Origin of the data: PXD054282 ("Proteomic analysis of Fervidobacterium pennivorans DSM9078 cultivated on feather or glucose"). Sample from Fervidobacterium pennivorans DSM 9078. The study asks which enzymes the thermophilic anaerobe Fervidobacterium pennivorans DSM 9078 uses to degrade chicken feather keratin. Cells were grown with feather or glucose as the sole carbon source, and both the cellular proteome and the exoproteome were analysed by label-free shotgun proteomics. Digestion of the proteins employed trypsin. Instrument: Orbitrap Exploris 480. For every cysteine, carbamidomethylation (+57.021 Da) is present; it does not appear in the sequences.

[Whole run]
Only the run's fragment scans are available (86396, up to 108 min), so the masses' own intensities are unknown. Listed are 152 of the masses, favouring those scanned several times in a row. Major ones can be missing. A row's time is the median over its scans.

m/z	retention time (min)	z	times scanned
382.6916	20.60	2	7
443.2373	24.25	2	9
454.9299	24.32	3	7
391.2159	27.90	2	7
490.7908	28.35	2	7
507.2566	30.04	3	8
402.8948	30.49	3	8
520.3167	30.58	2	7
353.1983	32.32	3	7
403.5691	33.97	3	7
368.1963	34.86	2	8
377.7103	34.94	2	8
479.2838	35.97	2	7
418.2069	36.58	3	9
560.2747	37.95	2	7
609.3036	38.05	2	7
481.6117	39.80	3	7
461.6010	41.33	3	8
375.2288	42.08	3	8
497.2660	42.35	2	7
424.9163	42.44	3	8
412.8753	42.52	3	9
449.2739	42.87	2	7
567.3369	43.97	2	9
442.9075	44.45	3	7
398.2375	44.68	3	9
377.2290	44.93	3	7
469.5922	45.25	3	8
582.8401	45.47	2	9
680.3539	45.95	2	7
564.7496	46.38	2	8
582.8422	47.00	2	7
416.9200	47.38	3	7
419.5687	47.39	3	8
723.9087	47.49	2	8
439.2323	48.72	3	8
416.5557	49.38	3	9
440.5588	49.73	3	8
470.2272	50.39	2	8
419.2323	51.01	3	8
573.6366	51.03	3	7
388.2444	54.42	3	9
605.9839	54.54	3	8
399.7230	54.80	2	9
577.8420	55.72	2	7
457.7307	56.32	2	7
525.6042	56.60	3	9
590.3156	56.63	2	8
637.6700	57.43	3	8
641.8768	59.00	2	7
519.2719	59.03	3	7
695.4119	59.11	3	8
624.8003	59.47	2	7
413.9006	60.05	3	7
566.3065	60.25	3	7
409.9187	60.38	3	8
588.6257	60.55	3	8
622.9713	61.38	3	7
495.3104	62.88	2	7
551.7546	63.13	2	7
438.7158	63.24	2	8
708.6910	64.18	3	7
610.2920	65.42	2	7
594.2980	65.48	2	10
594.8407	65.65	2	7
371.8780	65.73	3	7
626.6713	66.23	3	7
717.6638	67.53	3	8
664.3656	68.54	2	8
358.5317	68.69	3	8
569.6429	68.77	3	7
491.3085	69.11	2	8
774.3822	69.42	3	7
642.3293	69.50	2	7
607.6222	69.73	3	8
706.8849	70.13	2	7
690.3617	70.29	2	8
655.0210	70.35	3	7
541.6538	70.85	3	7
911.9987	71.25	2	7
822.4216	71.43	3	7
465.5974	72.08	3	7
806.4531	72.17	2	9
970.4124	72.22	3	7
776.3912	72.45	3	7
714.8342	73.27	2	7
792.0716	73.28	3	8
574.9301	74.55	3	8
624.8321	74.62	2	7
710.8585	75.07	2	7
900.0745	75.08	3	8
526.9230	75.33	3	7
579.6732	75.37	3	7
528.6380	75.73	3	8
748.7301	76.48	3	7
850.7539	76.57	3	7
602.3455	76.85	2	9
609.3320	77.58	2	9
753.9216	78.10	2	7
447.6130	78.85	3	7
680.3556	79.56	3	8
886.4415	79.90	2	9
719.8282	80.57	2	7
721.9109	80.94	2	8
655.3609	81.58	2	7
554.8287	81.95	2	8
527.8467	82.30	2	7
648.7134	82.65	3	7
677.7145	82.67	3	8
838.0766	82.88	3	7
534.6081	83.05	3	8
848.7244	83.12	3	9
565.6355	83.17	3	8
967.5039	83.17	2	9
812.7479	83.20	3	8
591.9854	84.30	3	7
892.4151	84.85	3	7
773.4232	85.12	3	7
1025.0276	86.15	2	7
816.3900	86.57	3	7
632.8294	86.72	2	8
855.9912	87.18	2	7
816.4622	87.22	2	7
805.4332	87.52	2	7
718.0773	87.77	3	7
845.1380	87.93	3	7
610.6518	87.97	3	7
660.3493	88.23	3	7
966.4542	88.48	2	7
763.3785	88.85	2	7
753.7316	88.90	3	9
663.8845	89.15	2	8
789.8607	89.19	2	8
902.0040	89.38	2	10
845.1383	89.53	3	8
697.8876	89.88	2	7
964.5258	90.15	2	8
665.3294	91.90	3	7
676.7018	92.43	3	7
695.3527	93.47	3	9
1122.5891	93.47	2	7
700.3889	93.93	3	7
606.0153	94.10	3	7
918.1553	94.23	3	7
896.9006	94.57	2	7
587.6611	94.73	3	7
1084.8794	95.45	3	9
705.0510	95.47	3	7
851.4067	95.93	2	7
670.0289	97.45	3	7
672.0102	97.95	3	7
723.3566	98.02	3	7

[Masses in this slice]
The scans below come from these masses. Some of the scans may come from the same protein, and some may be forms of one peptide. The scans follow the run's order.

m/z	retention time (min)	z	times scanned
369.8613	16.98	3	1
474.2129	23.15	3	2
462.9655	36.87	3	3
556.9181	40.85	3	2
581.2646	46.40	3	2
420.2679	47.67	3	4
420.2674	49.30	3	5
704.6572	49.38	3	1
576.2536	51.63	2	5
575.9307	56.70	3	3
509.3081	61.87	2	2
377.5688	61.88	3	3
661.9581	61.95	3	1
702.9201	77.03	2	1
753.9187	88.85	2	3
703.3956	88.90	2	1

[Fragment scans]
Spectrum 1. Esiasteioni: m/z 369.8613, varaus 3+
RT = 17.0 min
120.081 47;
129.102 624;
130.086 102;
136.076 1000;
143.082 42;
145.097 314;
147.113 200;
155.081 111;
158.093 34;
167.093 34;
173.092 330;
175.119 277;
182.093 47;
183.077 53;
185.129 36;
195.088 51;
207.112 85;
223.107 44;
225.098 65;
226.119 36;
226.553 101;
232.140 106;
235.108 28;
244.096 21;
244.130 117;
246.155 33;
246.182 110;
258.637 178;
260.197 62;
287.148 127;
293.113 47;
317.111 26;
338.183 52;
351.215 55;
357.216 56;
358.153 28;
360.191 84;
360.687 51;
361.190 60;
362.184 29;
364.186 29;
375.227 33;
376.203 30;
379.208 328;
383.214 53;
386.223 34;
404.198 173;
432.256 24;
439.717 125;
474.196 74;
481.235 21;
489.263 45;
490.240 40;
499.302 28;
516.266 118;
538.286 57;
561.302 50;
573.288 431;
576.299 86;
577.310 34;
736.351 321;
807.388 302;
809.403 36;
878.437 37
Match: KTAAYGHFGR - confident, 99%
Source protein: S-adenosylmethionine synthase (metK, H9UAG0)
Explained peaks: {"y1": 175.119, "y2": 232.140, "y3": 379.208, "y4": 516.266, "y4++": 258.637, "y5": 573.288, "y5++": 287.148, "y6": 736.351, "y7": 807.388, "y7++": 404.198, "y8++": 439.717, "y9++": 490.240, "y1-NH3": 158.093, "y3-NH3": 362.184, "y9-H2O++": 481.235, "prec-NH3+++": 364.186, "int. AA": 143.082, "int. TA-CO": 145.097, "int. TA-H2O": 155.081, "int. GH-CO": 167.093, "int. TA": 173.092, "int. GH": 195.088, "int. AY-CO": 207.112, "int. TAA-H2O": 226.119, "int. AY": 235.108, "int. TAA": 244.130, "int. YGH": 358.153, "Imm-F": 120.081, "Imm-Y": 136.076}

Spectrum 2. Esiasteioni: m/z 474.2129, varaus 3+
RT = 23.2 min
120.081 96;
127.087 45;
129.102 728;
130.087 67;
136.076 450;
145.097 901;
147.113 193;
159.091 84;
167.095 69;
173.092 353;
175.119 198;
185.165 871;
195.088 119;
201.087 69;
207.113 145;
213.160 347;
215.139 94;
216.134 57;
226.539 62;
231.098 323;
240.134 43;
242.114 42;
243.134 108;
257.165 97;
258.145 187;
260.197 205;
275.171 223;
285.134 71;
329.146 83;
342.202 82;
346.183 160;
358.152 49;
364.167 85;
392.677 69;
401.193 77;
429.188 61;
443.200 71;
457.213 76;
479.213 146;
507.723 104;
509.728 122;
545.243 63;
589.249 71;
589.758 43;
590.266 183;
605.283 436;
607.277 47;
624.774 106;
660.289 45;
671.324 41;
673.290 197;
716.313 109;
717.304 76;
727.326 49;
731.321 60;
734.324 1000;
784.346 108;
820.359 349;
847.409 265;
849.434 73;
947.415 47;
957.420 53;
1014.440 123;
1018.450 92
Match: TAAYGHFGRNDPD - confident, 99%
Source protein: S-adenosylmethionine synthase (metK, H9UAG0)
Explained peaks: {"y2": 231.098, "y6": 673.290, "y7": 820.359, "y8": 957.420, "y8++": 479.213, "y9": 1014.440, "y9++": 507.723, "y10++": 589.249, "y11++": 624.774, "y12++": 660.289, "b2": 173.092, "a2": 145.097, "a3": 216.134, "int. YGH": 358.152, "int. AYGH": 429.188, "int. GRND": 443.200, "Imm-F": 120.081, "Imm-Y": 136.076}

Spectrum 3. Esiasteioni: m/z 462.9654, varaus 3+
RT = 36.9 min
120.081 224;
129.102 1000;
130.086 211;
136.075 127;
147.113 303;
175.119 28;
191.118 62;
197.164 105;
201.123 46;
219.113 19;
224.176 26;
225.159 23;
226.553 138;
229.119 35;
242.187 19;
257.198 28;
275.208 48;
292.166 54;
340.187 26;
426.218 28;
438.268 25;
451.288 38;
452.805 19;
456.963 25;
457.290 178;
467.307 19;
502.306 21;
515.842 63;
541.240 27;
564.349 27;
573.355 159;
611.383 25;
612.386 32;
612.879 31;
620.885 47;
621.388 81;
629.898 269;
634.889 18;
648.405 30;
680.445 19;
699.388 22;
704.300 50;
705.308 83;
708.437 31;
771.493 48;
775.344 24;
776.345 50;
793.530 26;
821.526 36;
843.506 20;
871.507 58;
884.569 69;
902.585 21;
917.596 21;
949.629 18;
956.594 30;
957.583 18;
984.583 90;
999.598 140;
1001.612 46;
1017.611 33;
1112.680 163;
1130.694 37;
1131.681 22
Match: KLDLLRPIYKK - confident, 99%
Source protein: S-adenosylmethionine synthase (metK, H9UAG0)
Explained peaks: {"y1": 147.113, "y2": 275.208, "y3": 438.268, "y5": 648.405, "y7": 917.596, "y8++": 515.842, "y9++": 573.355, "y10++": 629.898, "b2": 242.187, "b9": 1112.680, "y1-H2O": 129.102, "y1-NH3": 130.086, "y2-H2O": 257.198, "y9-H2O++": 564.349, "y10-NH3++": 621.388, "b2-H2O": 224.176, "b2-NH3": 225.159, "b3-NH3": 340.187, "prec-H2O+++": 456.963, "prec-NH3+++": 457.290, "Imm-Y": 136.075}

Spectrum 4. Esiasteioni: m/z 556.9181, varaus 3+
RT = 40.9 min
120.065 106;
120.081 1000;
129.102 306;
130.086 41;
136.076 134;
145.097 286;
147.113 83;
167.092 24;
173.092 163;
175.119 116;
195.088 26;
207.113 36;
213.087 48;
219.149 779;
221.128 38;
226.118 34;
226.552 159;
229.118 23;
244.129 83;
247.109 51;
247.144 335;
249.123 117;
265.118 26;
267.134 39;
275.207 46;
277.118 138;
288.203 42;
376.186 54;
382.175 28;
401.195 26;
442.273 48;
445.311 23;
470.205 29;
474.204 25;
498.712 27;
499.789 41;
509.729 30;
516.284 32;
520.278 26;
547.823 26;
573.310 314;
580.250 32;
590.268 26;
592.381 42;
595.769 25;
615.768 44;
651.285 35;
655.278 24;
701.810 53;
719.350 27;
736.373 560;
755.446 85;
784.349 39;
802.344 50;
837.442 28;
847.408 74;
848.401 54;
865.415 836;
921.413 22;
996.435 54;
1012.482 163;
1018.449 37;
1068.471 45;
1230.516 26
Against scan 2, the neutral mass is about 248.12 Da heavier. The peaks in common include that scan's b2. Shifted by that mass, divided by the ion's charge: that scan's y6 to 921.413 (y8 here), y7 to 1068.471 (y9 here), y12++ to 784.349 (y14++ here).
Match: TAAYGHFGRNDPDFT - fairly confident, 95%
Source protein: S-adenosylmethionine synthase (metK, H9UAG0)
Explained peaks: {"y1": 120.065, "y2": 267.134, "y8": 921.413, "y9": 1068.471, "y14++": 784.349, "b2": 173.092, "b3": 244.129, "b11++": 595.769, "b13++": 701.810, "y2-H2O": 249.123, "b3-H2O": 226.118, "a2": 145.097, "Imm-F": 120.081, "Imm-Y": 136.076}

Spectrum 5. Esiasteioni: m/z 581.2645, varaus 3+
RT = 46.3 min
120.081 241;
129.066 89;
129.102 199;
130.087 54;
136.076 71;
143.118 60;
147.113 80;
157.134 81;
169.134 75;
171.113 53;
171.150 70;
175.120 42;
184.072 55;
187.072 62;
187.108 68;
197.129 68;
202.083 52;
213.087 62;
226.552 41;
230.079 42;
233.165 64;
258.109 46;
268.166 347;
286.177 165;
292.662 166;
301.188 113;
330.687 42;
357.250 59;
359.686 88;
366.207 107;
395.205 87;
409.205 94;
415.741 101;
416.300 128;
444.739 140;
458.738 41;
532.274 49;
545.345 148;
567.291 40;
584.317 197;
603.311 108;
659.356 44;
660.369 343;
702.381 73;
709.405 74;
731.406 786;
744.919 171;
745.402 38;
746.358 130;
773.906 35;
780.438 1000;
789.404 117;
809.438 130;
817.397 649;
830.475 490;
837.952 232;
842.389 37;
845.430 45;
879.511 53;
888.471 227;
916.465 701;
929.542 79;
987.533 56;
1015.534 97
Match: NDPDFTWEKTDM(+15.99)VK - tentative, 60%
Source protein: S-adenosylmethionine synthase (metK, H9UAG0), if the peptide is right
Explained peaks: {"y1": 147.113, "b2": 230.079, "y1-H2O": 129.102, "y1-NH3": 130.087, "a2": 202.083, "Imm-F": 120.081}

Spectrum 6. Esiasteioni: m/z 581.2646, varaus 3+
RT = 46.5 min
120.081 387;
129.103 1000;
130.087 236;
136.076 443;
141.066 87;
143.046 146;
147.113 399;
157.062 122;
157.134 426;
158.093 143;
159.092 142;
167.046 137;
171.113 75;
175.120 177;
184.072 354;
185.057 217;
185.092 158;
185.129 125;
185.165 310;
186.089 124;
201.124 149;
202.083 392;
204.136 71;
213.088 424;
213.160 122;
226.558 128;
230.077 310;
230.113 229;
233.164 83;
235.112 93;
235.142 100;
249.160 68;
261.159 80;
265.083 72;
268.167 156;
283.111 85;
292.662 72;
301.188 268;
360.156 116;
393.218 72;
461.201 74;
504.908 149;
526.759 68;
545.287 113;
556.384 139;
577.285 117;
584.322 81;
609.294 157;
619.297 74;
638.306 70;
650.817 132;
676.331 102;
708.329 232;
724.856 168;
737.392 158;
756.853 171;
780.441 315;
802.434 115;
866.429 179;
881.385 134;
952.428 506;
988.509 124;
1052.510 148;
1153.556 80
Match: NDPDFTWEKTDM(+15.99)VK - confident, 99%
Source protein: S-adenosylmethionine synthase (metK, H9UAG0)
Explained peaks: {"y1": 147.113, "y3": 393.218, "y5": 609.294, "y6": 737.392, "y7": 866.429, "y8": 1052.510, "y8++": 526.759, "y9": 1153.556, "y9++": 577.285, "y10++": 650.817, "y11++": 708.329, "y12++": 756.853, "y12+++": 504.908, "b2": 230.077, "y1-H2O": 129.103, "y1-NH3": 130.087, "y7-CH4SO": 802.434, "y8-CH4SO": 988.509, "y9-CH4SO++": 545.287, "y11-CH4SO++": 676.331, "y12-CH4SO++": 724.856, "a2": 202.083, "int. PDF": 360.156, "int. PDFT": 461.201, "Imm-F": 120.081, "Imm-W": 159.092}

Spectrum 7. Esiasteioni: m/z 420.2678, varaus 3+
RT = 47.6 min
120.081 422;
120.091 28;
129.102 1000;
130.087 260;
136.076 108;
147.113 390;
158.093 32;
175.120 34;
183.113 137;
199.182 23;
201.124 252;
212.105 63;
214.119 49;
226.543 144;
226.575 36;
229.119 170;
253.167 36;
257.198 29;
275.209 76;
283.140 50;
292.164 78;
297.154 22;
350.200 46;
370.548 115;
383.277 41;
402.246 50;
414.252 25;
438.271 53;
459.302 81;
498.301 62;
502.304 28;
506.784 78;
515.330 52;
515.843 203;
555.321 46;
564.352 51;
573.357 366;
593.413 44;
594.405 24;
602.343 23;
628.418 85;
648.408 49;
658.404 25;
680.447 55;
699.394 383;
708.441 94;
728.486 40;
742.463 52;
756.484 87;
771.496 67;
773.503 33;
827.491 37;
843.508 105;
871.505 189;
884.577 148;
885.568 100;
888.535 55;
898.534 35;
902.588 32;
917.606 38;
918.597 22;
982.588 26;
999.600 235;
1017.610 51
Relative to scan 3, the neutral mass is about 128.09 Da lighter. The peaks in common include scan 3's y1, y2, y3, y5, y7, y8++ and y9++.
Match: LDLLRPIYKK - confident, 99%
Source protein: S-adenosylmethionine synthase (metK, H9UAG0)
Explained peaks: {"y1": 147.113, "y2": 275.209, "y3": 438.271, "y5": 648.408, "y7": 917.606, "y7++": 459.302, "y8++": 515.843, "y9++": 573.357, "b2": 229.119, "b6": 708.441, "y1-H2O": 129.102, "y1-NH3": 130.087, "y2-H2O": 257.198, "y9-H2O++": 564.352, "a2": 201.124, "a6": 680.447, "int. LLR": 383.277, "int. DLLR": 498.301, "int. PIYK": 502.304, "Imm-Y": 136.076}
Further peaks fit a co-eluting peptide: FPNAKPWQIR (3+, m/z 419.57): y1 175.120, y4 602.343, y5 699.394, y6 827.491, y7 898.534

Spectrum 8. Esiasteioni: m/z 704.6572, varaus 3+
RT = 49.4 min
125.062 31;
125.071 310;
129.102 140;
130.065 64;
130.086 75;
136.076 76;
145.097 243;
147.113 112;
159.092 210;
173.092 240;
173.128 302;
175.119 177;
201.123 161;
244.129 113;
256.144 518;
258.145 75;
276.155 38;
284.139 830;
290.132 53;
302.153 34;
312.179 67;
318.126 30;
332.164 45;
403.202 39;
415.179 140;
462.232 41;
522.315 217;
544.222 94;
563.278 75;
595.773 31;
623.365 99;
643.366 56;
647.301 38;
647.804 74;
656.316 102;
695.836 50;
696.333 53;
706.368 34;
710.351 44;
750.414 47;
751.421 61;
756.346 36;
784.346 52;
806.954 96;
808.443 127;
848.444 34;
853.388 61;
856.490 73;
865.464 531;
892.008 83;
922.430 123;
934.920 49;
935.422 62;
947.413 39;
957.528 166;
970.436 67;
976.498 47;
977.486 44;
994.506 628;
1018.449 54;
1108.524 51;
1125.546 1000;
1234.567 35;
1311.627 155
Against scan 4, this peptide measures about 443.22 Da heavier. Recurring here: that scan's b2, b3 and b11++. Moved by the same mass: scan 4's y1 to 563.278 (y4 here), y2 to 710.351 (y5 here).
Match: TAAYGHFGRNDPDFTWEK - confident, 99%
Source protein: S-adenosylmethionine synthase (metK, H9UAG0)
Explained peaks: {"y1": 147.113, "y2": 276.155, "y3": 462.232, "y4": 563.278, "y5": 710.351, "y7": 922.430, "y12++": 756.346, "y14++": 853.388, "y15++": 934.920, "y16++": 970.436, "b2": 173.092, "b3": 244.129, "b11++": 595.773, "y1-H2O": 129.102, "y1-NH3": 130.086, "y2-H2O": 258.145, "a2": 145.097, "Imm-Y": 136.076, "Imm-W": 159.092, "y15++ 13C": 935.422}

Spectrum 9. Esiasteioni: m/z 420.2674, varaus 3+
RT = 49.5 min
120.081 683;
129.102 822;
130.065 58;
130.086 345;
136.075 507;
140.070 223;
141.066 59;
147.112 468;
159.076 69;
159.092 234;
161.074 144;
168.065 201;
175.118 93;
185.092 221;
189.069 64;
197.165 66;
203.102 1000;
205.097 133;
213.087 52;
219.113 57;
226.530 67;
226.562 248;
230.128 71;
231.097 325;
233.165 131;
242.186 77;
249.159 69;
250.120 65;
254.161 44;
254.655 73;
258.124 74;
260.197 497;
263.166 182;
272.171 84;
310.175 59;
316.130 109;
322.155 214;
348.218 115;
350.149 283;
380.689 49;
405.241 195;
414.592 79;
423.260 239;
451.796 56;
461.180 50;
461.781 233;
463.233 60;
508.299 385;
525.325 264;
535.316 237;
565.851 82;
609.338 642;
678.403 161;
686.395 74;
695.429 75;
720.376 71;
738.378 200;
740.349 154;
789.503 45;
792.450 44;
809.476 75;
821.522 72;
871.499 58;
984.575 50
Against scan 3, this peptide measures about 128.09 Da lighter. Recurring here: scan 3's b2 and y1. Moved by the same mass, divided by the ion's charge: that scan's y3 to 310.175 (y2 here), y7 to 789.503 (y6 here), y8++ to 451.796 (y7++ here), y10++ to 565.851 (y9++ here).
Match: KLDLLRPIYK - confident, 99%
Source protein: S-adenosylmethionine synthase (metK, H9UAG0)
Explained peaks: {"y1": 147.112, "y2": 310.175, "y3": 423.260, "y6": 789.503, "y7++": 451.796, "y9++": 565.851, "b2": 242.186, "y1-H2O": 129.102, "y1-NH3": 130.086, "prec-NH3+++": 414.592, "Imm-Y": 136.075}

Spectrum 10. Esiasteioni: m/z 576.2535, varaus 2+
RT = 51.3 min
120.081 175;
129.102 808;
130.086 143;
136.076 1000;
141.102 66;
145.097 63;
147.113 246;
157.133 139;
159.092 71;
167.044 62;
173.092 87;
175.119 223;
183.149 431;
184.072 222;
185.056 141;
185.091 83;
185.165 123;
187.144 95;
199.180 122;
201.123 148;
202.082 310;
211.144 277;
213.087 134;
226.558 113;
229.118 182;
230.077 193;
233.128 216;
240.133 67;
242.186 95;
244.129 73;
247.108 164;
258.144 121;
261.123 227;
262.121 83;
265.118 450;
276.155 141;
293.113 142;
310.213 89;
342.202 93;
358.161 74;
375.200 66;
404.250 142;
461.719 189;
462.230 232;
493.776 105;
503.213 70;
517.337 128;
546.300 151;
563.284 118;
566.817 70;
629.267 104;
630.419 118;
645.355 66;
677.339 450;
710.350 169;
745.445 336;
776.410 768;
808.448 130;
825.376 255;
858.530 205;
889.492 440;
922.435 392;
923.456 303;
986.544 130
Against scan 8, this peptide measures about 960.46 Da lighter. The peaks in common include scan 8's y1, y2, y3, y4, y5 and y7.
Match: NDPDFTWEK - confident, 99%
Source protein: S-adenosylmethionine synthase (metK, H9UAG0)
Explained peaks: {"y1": 147.113, "y2": 276.155, "y3": 462.230, "y4": 563.284, "y5": 710.350, "y6": 825.376, "y7": 922.435, "y7++": 461.719, "b2": 230.077, "y1-H2O": 129.102, "y1-NH3": 130.086, "y2-H2O": 258.144, "a2": 202.082, "Imm-F": 120.081, "Imm-W": 159.092}
Further peaks fit a co-eluting peptide: YPIVMNSVAR (2+, m/z 575.31): y1 175.119, b2 261.123, y5 546.300, y6 677.339, y7 776.410, y8 889.492, y9 986.544

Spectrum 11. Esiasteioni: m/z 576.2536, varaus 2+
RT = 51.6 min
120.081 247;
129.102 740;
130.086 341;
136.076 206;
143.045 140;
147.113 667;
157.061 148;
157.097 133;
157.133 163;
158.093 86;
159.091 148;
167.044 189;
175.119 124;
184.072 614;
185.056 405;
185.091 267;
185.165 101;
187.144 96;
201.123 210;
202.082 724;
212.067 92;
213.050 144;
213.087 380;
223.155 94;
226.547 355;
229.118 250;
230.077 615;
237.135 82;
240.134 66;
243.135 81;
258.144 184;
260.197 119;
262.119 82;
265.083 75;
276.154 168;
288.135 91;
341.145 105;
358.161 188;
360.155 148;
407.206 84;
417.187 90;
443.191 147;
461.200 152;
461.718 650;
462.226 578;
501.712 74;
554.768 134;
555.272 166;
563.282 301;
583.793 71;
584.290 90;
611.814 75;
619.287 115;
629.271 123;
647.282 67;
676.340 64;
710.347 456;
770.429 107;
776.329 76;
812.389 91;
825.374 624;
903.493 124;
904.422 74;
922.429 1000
The same precursor as scan 10 and at about the same time. Shared peaks include scan 10's b2, y1, y2, y4, y5, y6, y7 and y7++.
Match: NDPDFTWEK - confident, 99%
Source protein: S-adenosylmethionine synthase (metK, H9UAG0)
Explained peaks: {"y1": 147.113, "y2": 276.154, "y4": 563.282, "y5": 710.347, "y6": 825.374, "y7": 922.429, "y7++": 461.718, "b2": 230.077, "y1-H2O": 129.102, "y1-NH3": 130.086, "y2-H2O": 258.144, "y7-H2O": 904.422, "b2-H2O": 212.067, "b2-NH3": 213.050, "a2": 202.082, "int. DP-CO": 185.091, "int. DP": 213.087, "int. TW": 288.135, "int. PDF": 360.155, "int. PDFT": 461.200, "int. PDFTW": 647.282, "int. PDFTWE": 776.329, "Imm-F": 120.081, "Imm-W": 159.091}

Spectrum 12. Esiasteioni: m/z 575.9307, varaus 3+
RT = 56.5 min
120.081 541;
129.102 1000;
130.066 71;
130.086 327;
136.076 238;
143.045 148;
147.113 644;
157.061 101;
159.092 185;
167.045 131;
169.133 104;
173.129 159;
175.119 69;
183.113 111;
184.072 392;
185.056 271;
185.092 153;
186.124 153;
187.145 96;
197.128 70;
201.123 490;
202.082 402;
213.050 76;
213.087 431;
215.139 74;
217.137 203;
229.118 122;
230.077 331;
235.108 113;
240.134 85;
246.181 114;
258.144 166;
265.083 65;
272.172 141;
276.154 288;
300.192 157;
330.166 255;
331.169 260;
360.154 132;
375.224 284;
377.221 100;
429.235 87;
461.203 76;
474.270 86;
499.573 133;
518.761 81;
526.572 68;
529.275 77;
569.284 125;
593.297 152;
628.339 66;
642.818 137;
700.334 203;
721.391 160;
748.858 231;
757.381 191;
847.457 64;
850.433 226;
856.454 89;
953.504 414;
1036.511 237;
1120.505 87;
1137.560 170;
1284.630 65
Relative to scan 6, the neutral mass is about 16.00 Da lighter. Shared peaks include scan 6's b2 and y1. Moved by the same mass: that scan's y3 to 377.221, y5 to 593.297, y6 to 721.391, y7 to 850.433, y8 to 1036.511.
Match: NDPDFTWEKTDMVK - confident, 99%
Source protein: S-adenosylmethionine synthase (metK, H9UAG0)
Explained peaks: {"y1": 147.113, "y2": 246.181, "y3": 377.221, "y5": 593.297, "y6": 721.391, "y7": 850.433, "y8": 1036.511, "y8++": 518.761, "y9": 1137.560, "y9++": 569.284, "y10": 1284.630, "y10++": 642.818, "y11++": 700.334, "y12++": 748.858, "y12+++": 499.573, "b2": 230.077, "y1-H2O": 129.102, "y1-NH3": 130.086, "b2-NH3": 213.050, "a2": 202.082, "int. PDF": 360.154, "int. PDFT": 461.203, "Imm-F": 120.081, "Imm-W": 159.092}

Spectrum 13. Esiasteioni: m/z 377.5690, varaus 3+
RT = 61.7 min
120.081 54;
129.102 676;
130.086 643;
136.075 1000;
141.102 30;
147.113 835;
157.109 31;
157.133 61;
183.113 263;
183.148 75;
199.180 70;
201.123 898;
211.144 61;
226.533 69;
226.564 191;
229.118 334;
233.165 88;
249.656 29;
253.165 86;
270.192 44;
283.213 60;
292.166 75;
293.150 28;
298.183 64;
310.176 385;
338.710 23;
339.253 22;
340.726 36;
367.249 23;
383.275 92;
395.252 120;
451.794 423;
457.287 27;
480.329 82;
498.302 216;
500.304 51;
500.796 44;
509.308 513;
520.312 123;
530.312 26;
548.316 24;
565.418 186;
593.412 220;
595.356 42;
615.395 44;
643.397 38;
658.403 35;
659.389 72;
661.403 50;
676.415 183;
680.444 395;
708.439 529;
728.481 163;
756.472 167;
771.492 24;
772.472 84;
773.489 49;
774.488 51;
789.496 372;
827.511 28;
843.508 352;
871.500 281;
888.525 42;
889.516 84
Compared with scan 9, this peptide measures about 128.10 Da lighter. Shared peaks include that scan's y1, y2, y6 and y7++.
Match: LDLLRPIYK - confident, 99%
Source protein: S-adenosylmethionine synthase (metK, H9UAG0)
Explained peaks: {"y1": 147.113, "y2": 310.176, "y4": 520.312, "y5": 676.415, "y5++": 338.710, "y6": 789.496, "y6++": 395.252, "y7++": 451.794, "y8++": 509.308, "b2": 229.118, "b6": 708.439, "y1-H2O": 129.102, "y1-NH3": 130.086, "y2-H2O": 292.166, "y2-NH3": 293.150, "y5-NH3": 659.389, "y6-NH3": 772.472, "y8-H2O++": 500.304, "y8-NH3++": 500.796, "a2": 201.123, "a6": 680.444, "int. PI-CO": 183.148, "int. PI": 211.144, "int. LR": 270.192, "int. LLR": 383.275, "int. LLRP": 480.329, "int. DLLR": 498.302, "Imm-Y": 136.075}

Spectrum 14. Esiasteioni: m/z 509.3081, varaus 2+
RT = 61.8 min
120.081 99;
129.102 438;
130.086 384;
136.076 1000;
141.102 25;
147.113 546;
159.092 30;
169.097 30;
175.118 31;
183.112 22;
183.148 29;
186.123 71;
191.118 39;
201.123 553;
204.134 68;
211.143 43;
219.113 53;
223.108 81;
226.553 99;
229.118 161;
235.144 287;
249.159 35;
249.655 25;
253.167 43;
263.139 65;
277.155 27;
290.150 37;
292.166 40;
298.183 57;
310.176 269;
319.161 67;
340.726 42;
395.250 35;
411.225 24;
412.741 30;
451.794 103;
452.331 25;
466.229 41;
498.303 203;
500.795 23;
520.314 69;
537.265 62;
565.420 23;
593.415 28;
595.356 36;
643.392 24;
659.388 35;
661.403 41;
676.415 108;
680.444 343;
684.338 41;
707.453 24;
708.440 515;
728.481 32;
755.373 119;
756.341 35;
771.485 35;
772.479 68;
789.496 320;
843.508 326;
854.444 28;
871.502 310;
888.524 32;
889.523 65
Compared with scan 13, the neutral mass is about 113.08 Da lighter. The peaks in common include scan 13's y1, y2, y4, y5, y6, y6++ and y7++. Shifted by that mass: that scan's b6 to 595.356 (b5 here).
Match: DLLRPIYK - confident, 99%
Source protein: S-adenosylmethionine synthase (metK, H9UAG0)
Explained peaks: {"y1": 147.113, "y2": 310.176, "y4": 520.314, "y5": 676.415, "y6": 789.496, "y6++": 395.250, "y7++": 451.794, "b2": 229.118, "b4": 498.303, "b4++": 249.655, "b5": 595.356, "b5++": 298.183, "b6": 708.440, "b7": 871.502, "y1-H2O": 129.102, "y1-NH3": 130.086, "y2-H2O": 292.166, "y5-NH3": 659.388, "a2": 201.123, "a6": 680.444, "a7": 843.508, "prec-NH3++": 500.795, "int. PI-CO": 183.148, "int. PI": 211.143, "int. IY-CO": 249.159, "int. IY": 277.155, "Imm-Y": 136.076}

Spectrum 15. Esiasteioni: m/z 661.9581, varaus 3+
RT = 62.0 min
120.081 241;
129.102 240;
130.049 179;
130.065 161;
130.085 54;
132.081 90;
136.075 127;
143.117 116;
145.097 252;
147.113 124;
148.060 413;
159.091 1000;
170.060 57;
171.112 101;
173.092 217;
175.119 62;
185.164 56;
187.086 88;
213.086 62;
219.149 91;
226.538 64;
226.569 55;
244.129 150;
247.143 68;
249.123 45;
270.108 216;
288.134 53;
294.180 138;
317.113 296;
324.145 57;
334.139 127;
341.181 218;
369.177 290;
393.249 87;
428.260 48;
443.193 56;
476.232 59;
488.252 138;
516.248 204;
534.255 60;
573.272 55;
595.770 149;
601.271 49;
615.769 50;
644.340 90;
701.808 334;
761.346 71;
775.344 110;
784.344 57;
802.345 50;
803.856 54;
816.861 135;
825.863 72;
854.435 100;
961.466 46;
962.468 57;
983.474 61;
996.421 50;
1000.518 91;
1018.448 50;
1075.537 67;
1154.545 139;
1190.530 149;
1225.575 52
Relative to scan 8, this peptide measures about 128.10 Da lighter. The peaks in common include scan 8's b2, b3 and b11++. Shifted by that mass: that scan's y2 to 148.060 (y1 here), y3 to 334.139 (y2 here).
Match: TAAYGHFGRNDPDFTWE - confident, 99%
Source protein: S-adenosylmethionine synthase (metK, H9UAG0)
Explained peaks: {"y1": 148.060, "y2": 334.139, "b2": 173.092, "b3": 244.129, "b6": 601.271, "b9": 961.466, "b11": 1190.530, "b11++": 595.770, "b13++": 701.808, "b14++": 775.344, "b15++": 825.863, "y1-H2O": 130.049, "b15-H2O++": 816.861, "a2": 145.097, "int. DP": 213.086, "int. FT": 249.123, "int. TW": 288.134, "Imm-F": 120.081, "Imm-Y": 136.075, "Imm-W": 159.091}

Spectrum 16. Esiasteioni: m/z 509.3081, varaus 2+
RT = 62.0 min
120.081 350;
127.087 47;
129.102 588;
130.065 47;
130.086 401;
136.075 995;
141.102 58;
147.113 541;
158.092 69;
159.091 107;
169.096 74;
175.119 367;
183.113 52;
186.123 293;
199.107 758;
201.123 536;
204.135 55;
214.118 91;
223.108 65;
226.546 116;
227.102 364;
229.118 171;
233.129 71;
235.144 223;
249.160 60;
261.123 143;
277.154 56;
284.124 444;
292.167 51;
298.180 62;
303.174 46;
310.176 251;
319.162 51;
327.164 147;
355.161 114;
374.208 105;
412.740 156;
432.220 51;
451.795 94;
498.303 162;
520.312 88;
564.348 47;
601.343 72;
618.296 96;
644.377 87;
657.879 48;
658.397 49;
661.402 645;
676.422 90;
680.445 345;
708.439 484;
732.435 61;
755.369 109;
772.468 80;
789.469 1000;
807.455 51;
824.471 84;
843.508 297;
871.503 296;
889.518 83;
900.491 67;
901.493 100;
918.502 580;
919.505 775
Same precursor as scan 14 and at about the same time. Shared peaks include scan 14's b4, b5++, b6, b7, y1, y2, y4 and y7++.
Match: DLLRPIYK - confident, 99%
Source protein: S-adenosylmethionine synthase (metK, H9UAG0)
Explained peaks: {"y1": 147.113, "y2": 310.176, "y4": 520.312, "y7++": 451.795, "b2": 229.118, "b4": 498.303, "b5++": 298.180, "b6": 708.439, "b7": 871.503, "y1-H2O": 129.102, "y1-NH3": 130.086, "y2-H2O": 292.167, "y6-NH3": 772.468, "a2": 201.123, "a6": 680.445, "a7": 843.508, "int. PIY": 374.208, "Imm-Y": 136.075}

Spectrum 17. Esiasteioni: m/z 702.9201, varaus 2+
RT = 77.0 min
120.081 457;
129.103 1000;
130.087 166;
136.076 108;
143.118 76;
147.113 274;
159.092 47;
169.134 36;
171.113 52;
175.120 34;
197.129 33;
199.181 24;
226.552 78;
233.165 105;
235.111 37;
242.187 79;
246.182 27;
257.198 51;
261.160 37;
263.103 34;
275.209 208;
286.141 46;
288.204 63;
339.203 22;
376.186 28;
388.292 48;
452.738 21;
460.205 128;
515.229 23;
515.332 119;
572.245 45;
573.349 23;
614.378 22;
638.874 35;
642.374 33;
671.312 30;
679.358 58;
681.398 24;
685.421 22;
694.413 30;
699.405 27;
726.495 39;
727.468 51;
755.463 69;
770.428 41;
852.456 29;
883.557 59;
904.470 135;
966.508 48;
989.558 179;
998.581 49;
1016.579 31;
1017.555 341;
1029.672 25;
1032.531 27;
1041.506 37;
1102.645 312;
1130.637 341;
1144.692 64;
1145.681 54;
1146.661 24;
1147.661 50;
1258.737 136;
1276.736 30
Match: LFDFRPGAIIKK - confident, 99%
Source protein: S-adenosylmethionine synthase (metK, H9UAG0)
Explained peaks: {"y1": 147.113, "y2": 275.209, "y3": 388.292, "y7": 726.495, "y9++": 515.332, "y10": 1144.692, "b2": 261.160, "b3": 376.186, "b5": 679.358, "b8": 904.470, "b8++": 452.738, "b9": 1017.555, "b10": 1130.637, "b11": 1258.737, "y1-H2O": 129.103, "y1-NH3": 130.087, "y2-H2O": 257.198, "a2": 233.165, "a9": 989.558, "a10": 1102.645, "prec-NH3++": 694.413, "int. FD-CO": 235.111, "int. IK": 242.187, "int. FD": 263.103, "int. PGAI": 339.203, "Imm-F": 120.081}

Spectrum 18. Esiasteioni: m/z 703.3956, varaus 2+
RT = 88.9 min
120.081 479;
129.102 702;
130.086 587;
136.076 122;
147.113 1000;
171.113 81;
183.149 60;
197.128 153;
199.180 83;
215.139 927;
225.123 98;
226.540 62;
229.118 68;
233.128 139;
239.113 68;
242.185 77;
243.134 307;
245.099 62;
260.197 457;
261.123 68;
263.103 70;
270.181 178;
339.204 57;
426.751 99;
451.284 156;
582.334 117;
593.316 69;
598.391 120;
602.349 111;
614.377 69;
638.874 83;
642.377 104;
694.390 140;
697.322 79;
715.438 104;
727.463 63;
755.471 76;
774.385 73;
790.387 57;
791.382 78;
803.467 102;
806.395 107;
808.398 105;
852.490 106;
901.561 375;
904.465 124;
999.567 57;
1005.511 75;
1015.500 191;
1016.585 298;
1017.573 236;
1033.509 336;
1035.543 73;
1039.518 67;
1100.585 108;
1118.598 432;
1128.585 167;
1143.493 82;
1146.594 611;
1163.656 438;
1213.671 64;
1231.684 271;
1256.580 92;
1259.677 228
Match: ELFDFRPGAIIK - confident, 99%
Source protein: S-adenosylmethionine synthase (metK, H9UAG0)
Explained peaks: {"y1": 147.113, "y2": 260.197, "y6": 598.391, "y8": 901.561, "y8++": 451.284, "y9": 1016.585, "y10": 1163.656, "y10++": 582.334, "y11++": 638.874, "b2": 243.134, "b6": 808.398, "b9": 1033.509, "b10": 1146.594, "b11": 1259.677, "y1-H2O": 129.102, "y1-NH3": 130.086, "y2-H2O": 242.185, "y9-NH3": 999.567, "b2-H2O": 225.123, "b6-H2O": 790.387, "b9-H2O": 1015.500, "b10-H2O": 1128.585, "a2": 215.139, "a9": 1005.511, "a10": 1118.598, "a11": 1231.684, "prec-H2O++": 694.390, "int. FD": 263.103, "int. PGAI": 339.204, "Imm-F": 120.081}

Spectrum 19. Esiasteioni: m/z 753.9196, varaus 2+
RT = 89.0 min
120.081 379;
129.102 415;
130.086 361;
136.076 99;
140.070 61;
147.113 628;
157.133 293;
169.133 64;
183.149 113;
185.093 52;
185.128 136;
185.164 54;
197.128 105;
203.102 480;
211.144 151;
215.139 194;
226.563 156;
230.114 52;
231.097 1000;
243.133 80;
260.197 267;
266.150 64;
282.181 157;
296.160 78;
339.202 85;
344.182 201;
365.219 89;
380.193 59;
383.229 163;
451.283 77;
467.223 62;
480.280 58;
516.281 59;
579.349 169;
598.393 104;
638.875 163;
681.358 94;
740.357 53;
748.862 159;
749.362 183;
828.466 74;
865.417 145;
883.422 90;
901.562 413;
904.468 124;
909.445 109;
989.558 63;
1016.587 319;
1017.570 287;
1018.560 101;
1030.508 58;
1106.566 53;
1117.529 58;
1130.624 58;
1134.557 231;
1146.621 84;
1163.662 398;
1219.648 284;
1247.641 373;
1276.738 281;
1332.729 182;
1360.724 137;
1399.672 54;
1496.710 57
Compared with scan 18, the neutral mass is about 101.05 Da heavier. The peaks in common include scan 18's y1, y2, y6, y8, y8++, y9, y10 and y11++. Moved by the same mass: that scan's b2 to 344.182 (b3 here), b6 to 909.445 (b7 here), b9 to 1134.557 (b10 here), b10 to 1247.641 (b11 here), b11 to 1360.724 (b12 here).
Match: TELFDFRPGAIIK - confident, 99%
Source protein: S-adenosylmethionine synthase (metK, H9UAG0)
Explained peaks: {"y1": 147.113, "y2": 260.197, "y6": 598.393, "y8": 901.562, "y8++": 451.283, "y9": 1016.587, "y10": 1163.662, "y11": 1276.738, "y11++": 638.875, "b2": 231.097, "b3": 344.182, "b7": 909.445, "b10": 1134.557, "b11": 1247.641, "b12": 1360.724, "y1-H2O": 129.102, "y1-NH3": 130.086, "y10-NH3": 1146.621, "b10-NH3": 1117.529, "a2": 203.102, "a10": 1106.566, "a11": 1219.648, "a12": 1332.729, "int. AI-CO": 157.133, "int. AI": 185.128, "int. EL-CO": 215.139, "int. EL": 243.133, "int. PGAI": 339.202, "Imm-F": 120.081}

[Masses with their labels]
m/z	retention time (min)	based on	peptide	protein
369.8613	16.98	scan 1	KTAAYGHFGR	metK
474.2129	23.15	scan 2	TAAYGHFGRNDPD	metK
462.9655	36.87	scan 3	KLDLLRPIYKK	metK
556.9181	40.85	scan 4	TAAYGHFGRNDPDFT	metK
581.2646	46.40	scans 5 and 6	NDPDFTWEKTDM(+15.99)VK	metK
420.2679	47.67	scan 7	LDLLRPIYKK	metK
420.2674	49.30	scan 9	KLDLLRPIYK	metK
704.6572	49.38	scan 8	TAAYGHFGRNDPDFTWEK	metK
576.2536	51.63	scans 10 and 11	NDPDFTWEK	metK
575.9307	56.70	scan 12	NDPDFTWEKTDMVK	metK
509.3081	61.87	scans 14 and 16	DLLRPIYK	metK
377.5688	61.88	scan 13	LDLLRPIYK	metK
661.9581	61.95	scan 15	TAAYGHFGRNDPDFTWE	metK
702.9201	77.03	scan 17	LFDFRPGAIIKK	metK
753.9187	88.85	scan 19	TELFDFRPGAIIK	metK
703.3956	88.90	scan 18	ELFDFRPGAIIK	metK

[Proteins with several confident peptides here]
- Scans 1, 2, 3, 4, 6, 7, 8, 9, 10, 11, 12, 13, 14, 15, 16, 17, 18 and 19: 15 peptides of S-adenosylmethionine synthase (metK, H9UAG0). These scans cover residues 342-388 of its 396 residues. Scan 5 may belong here too.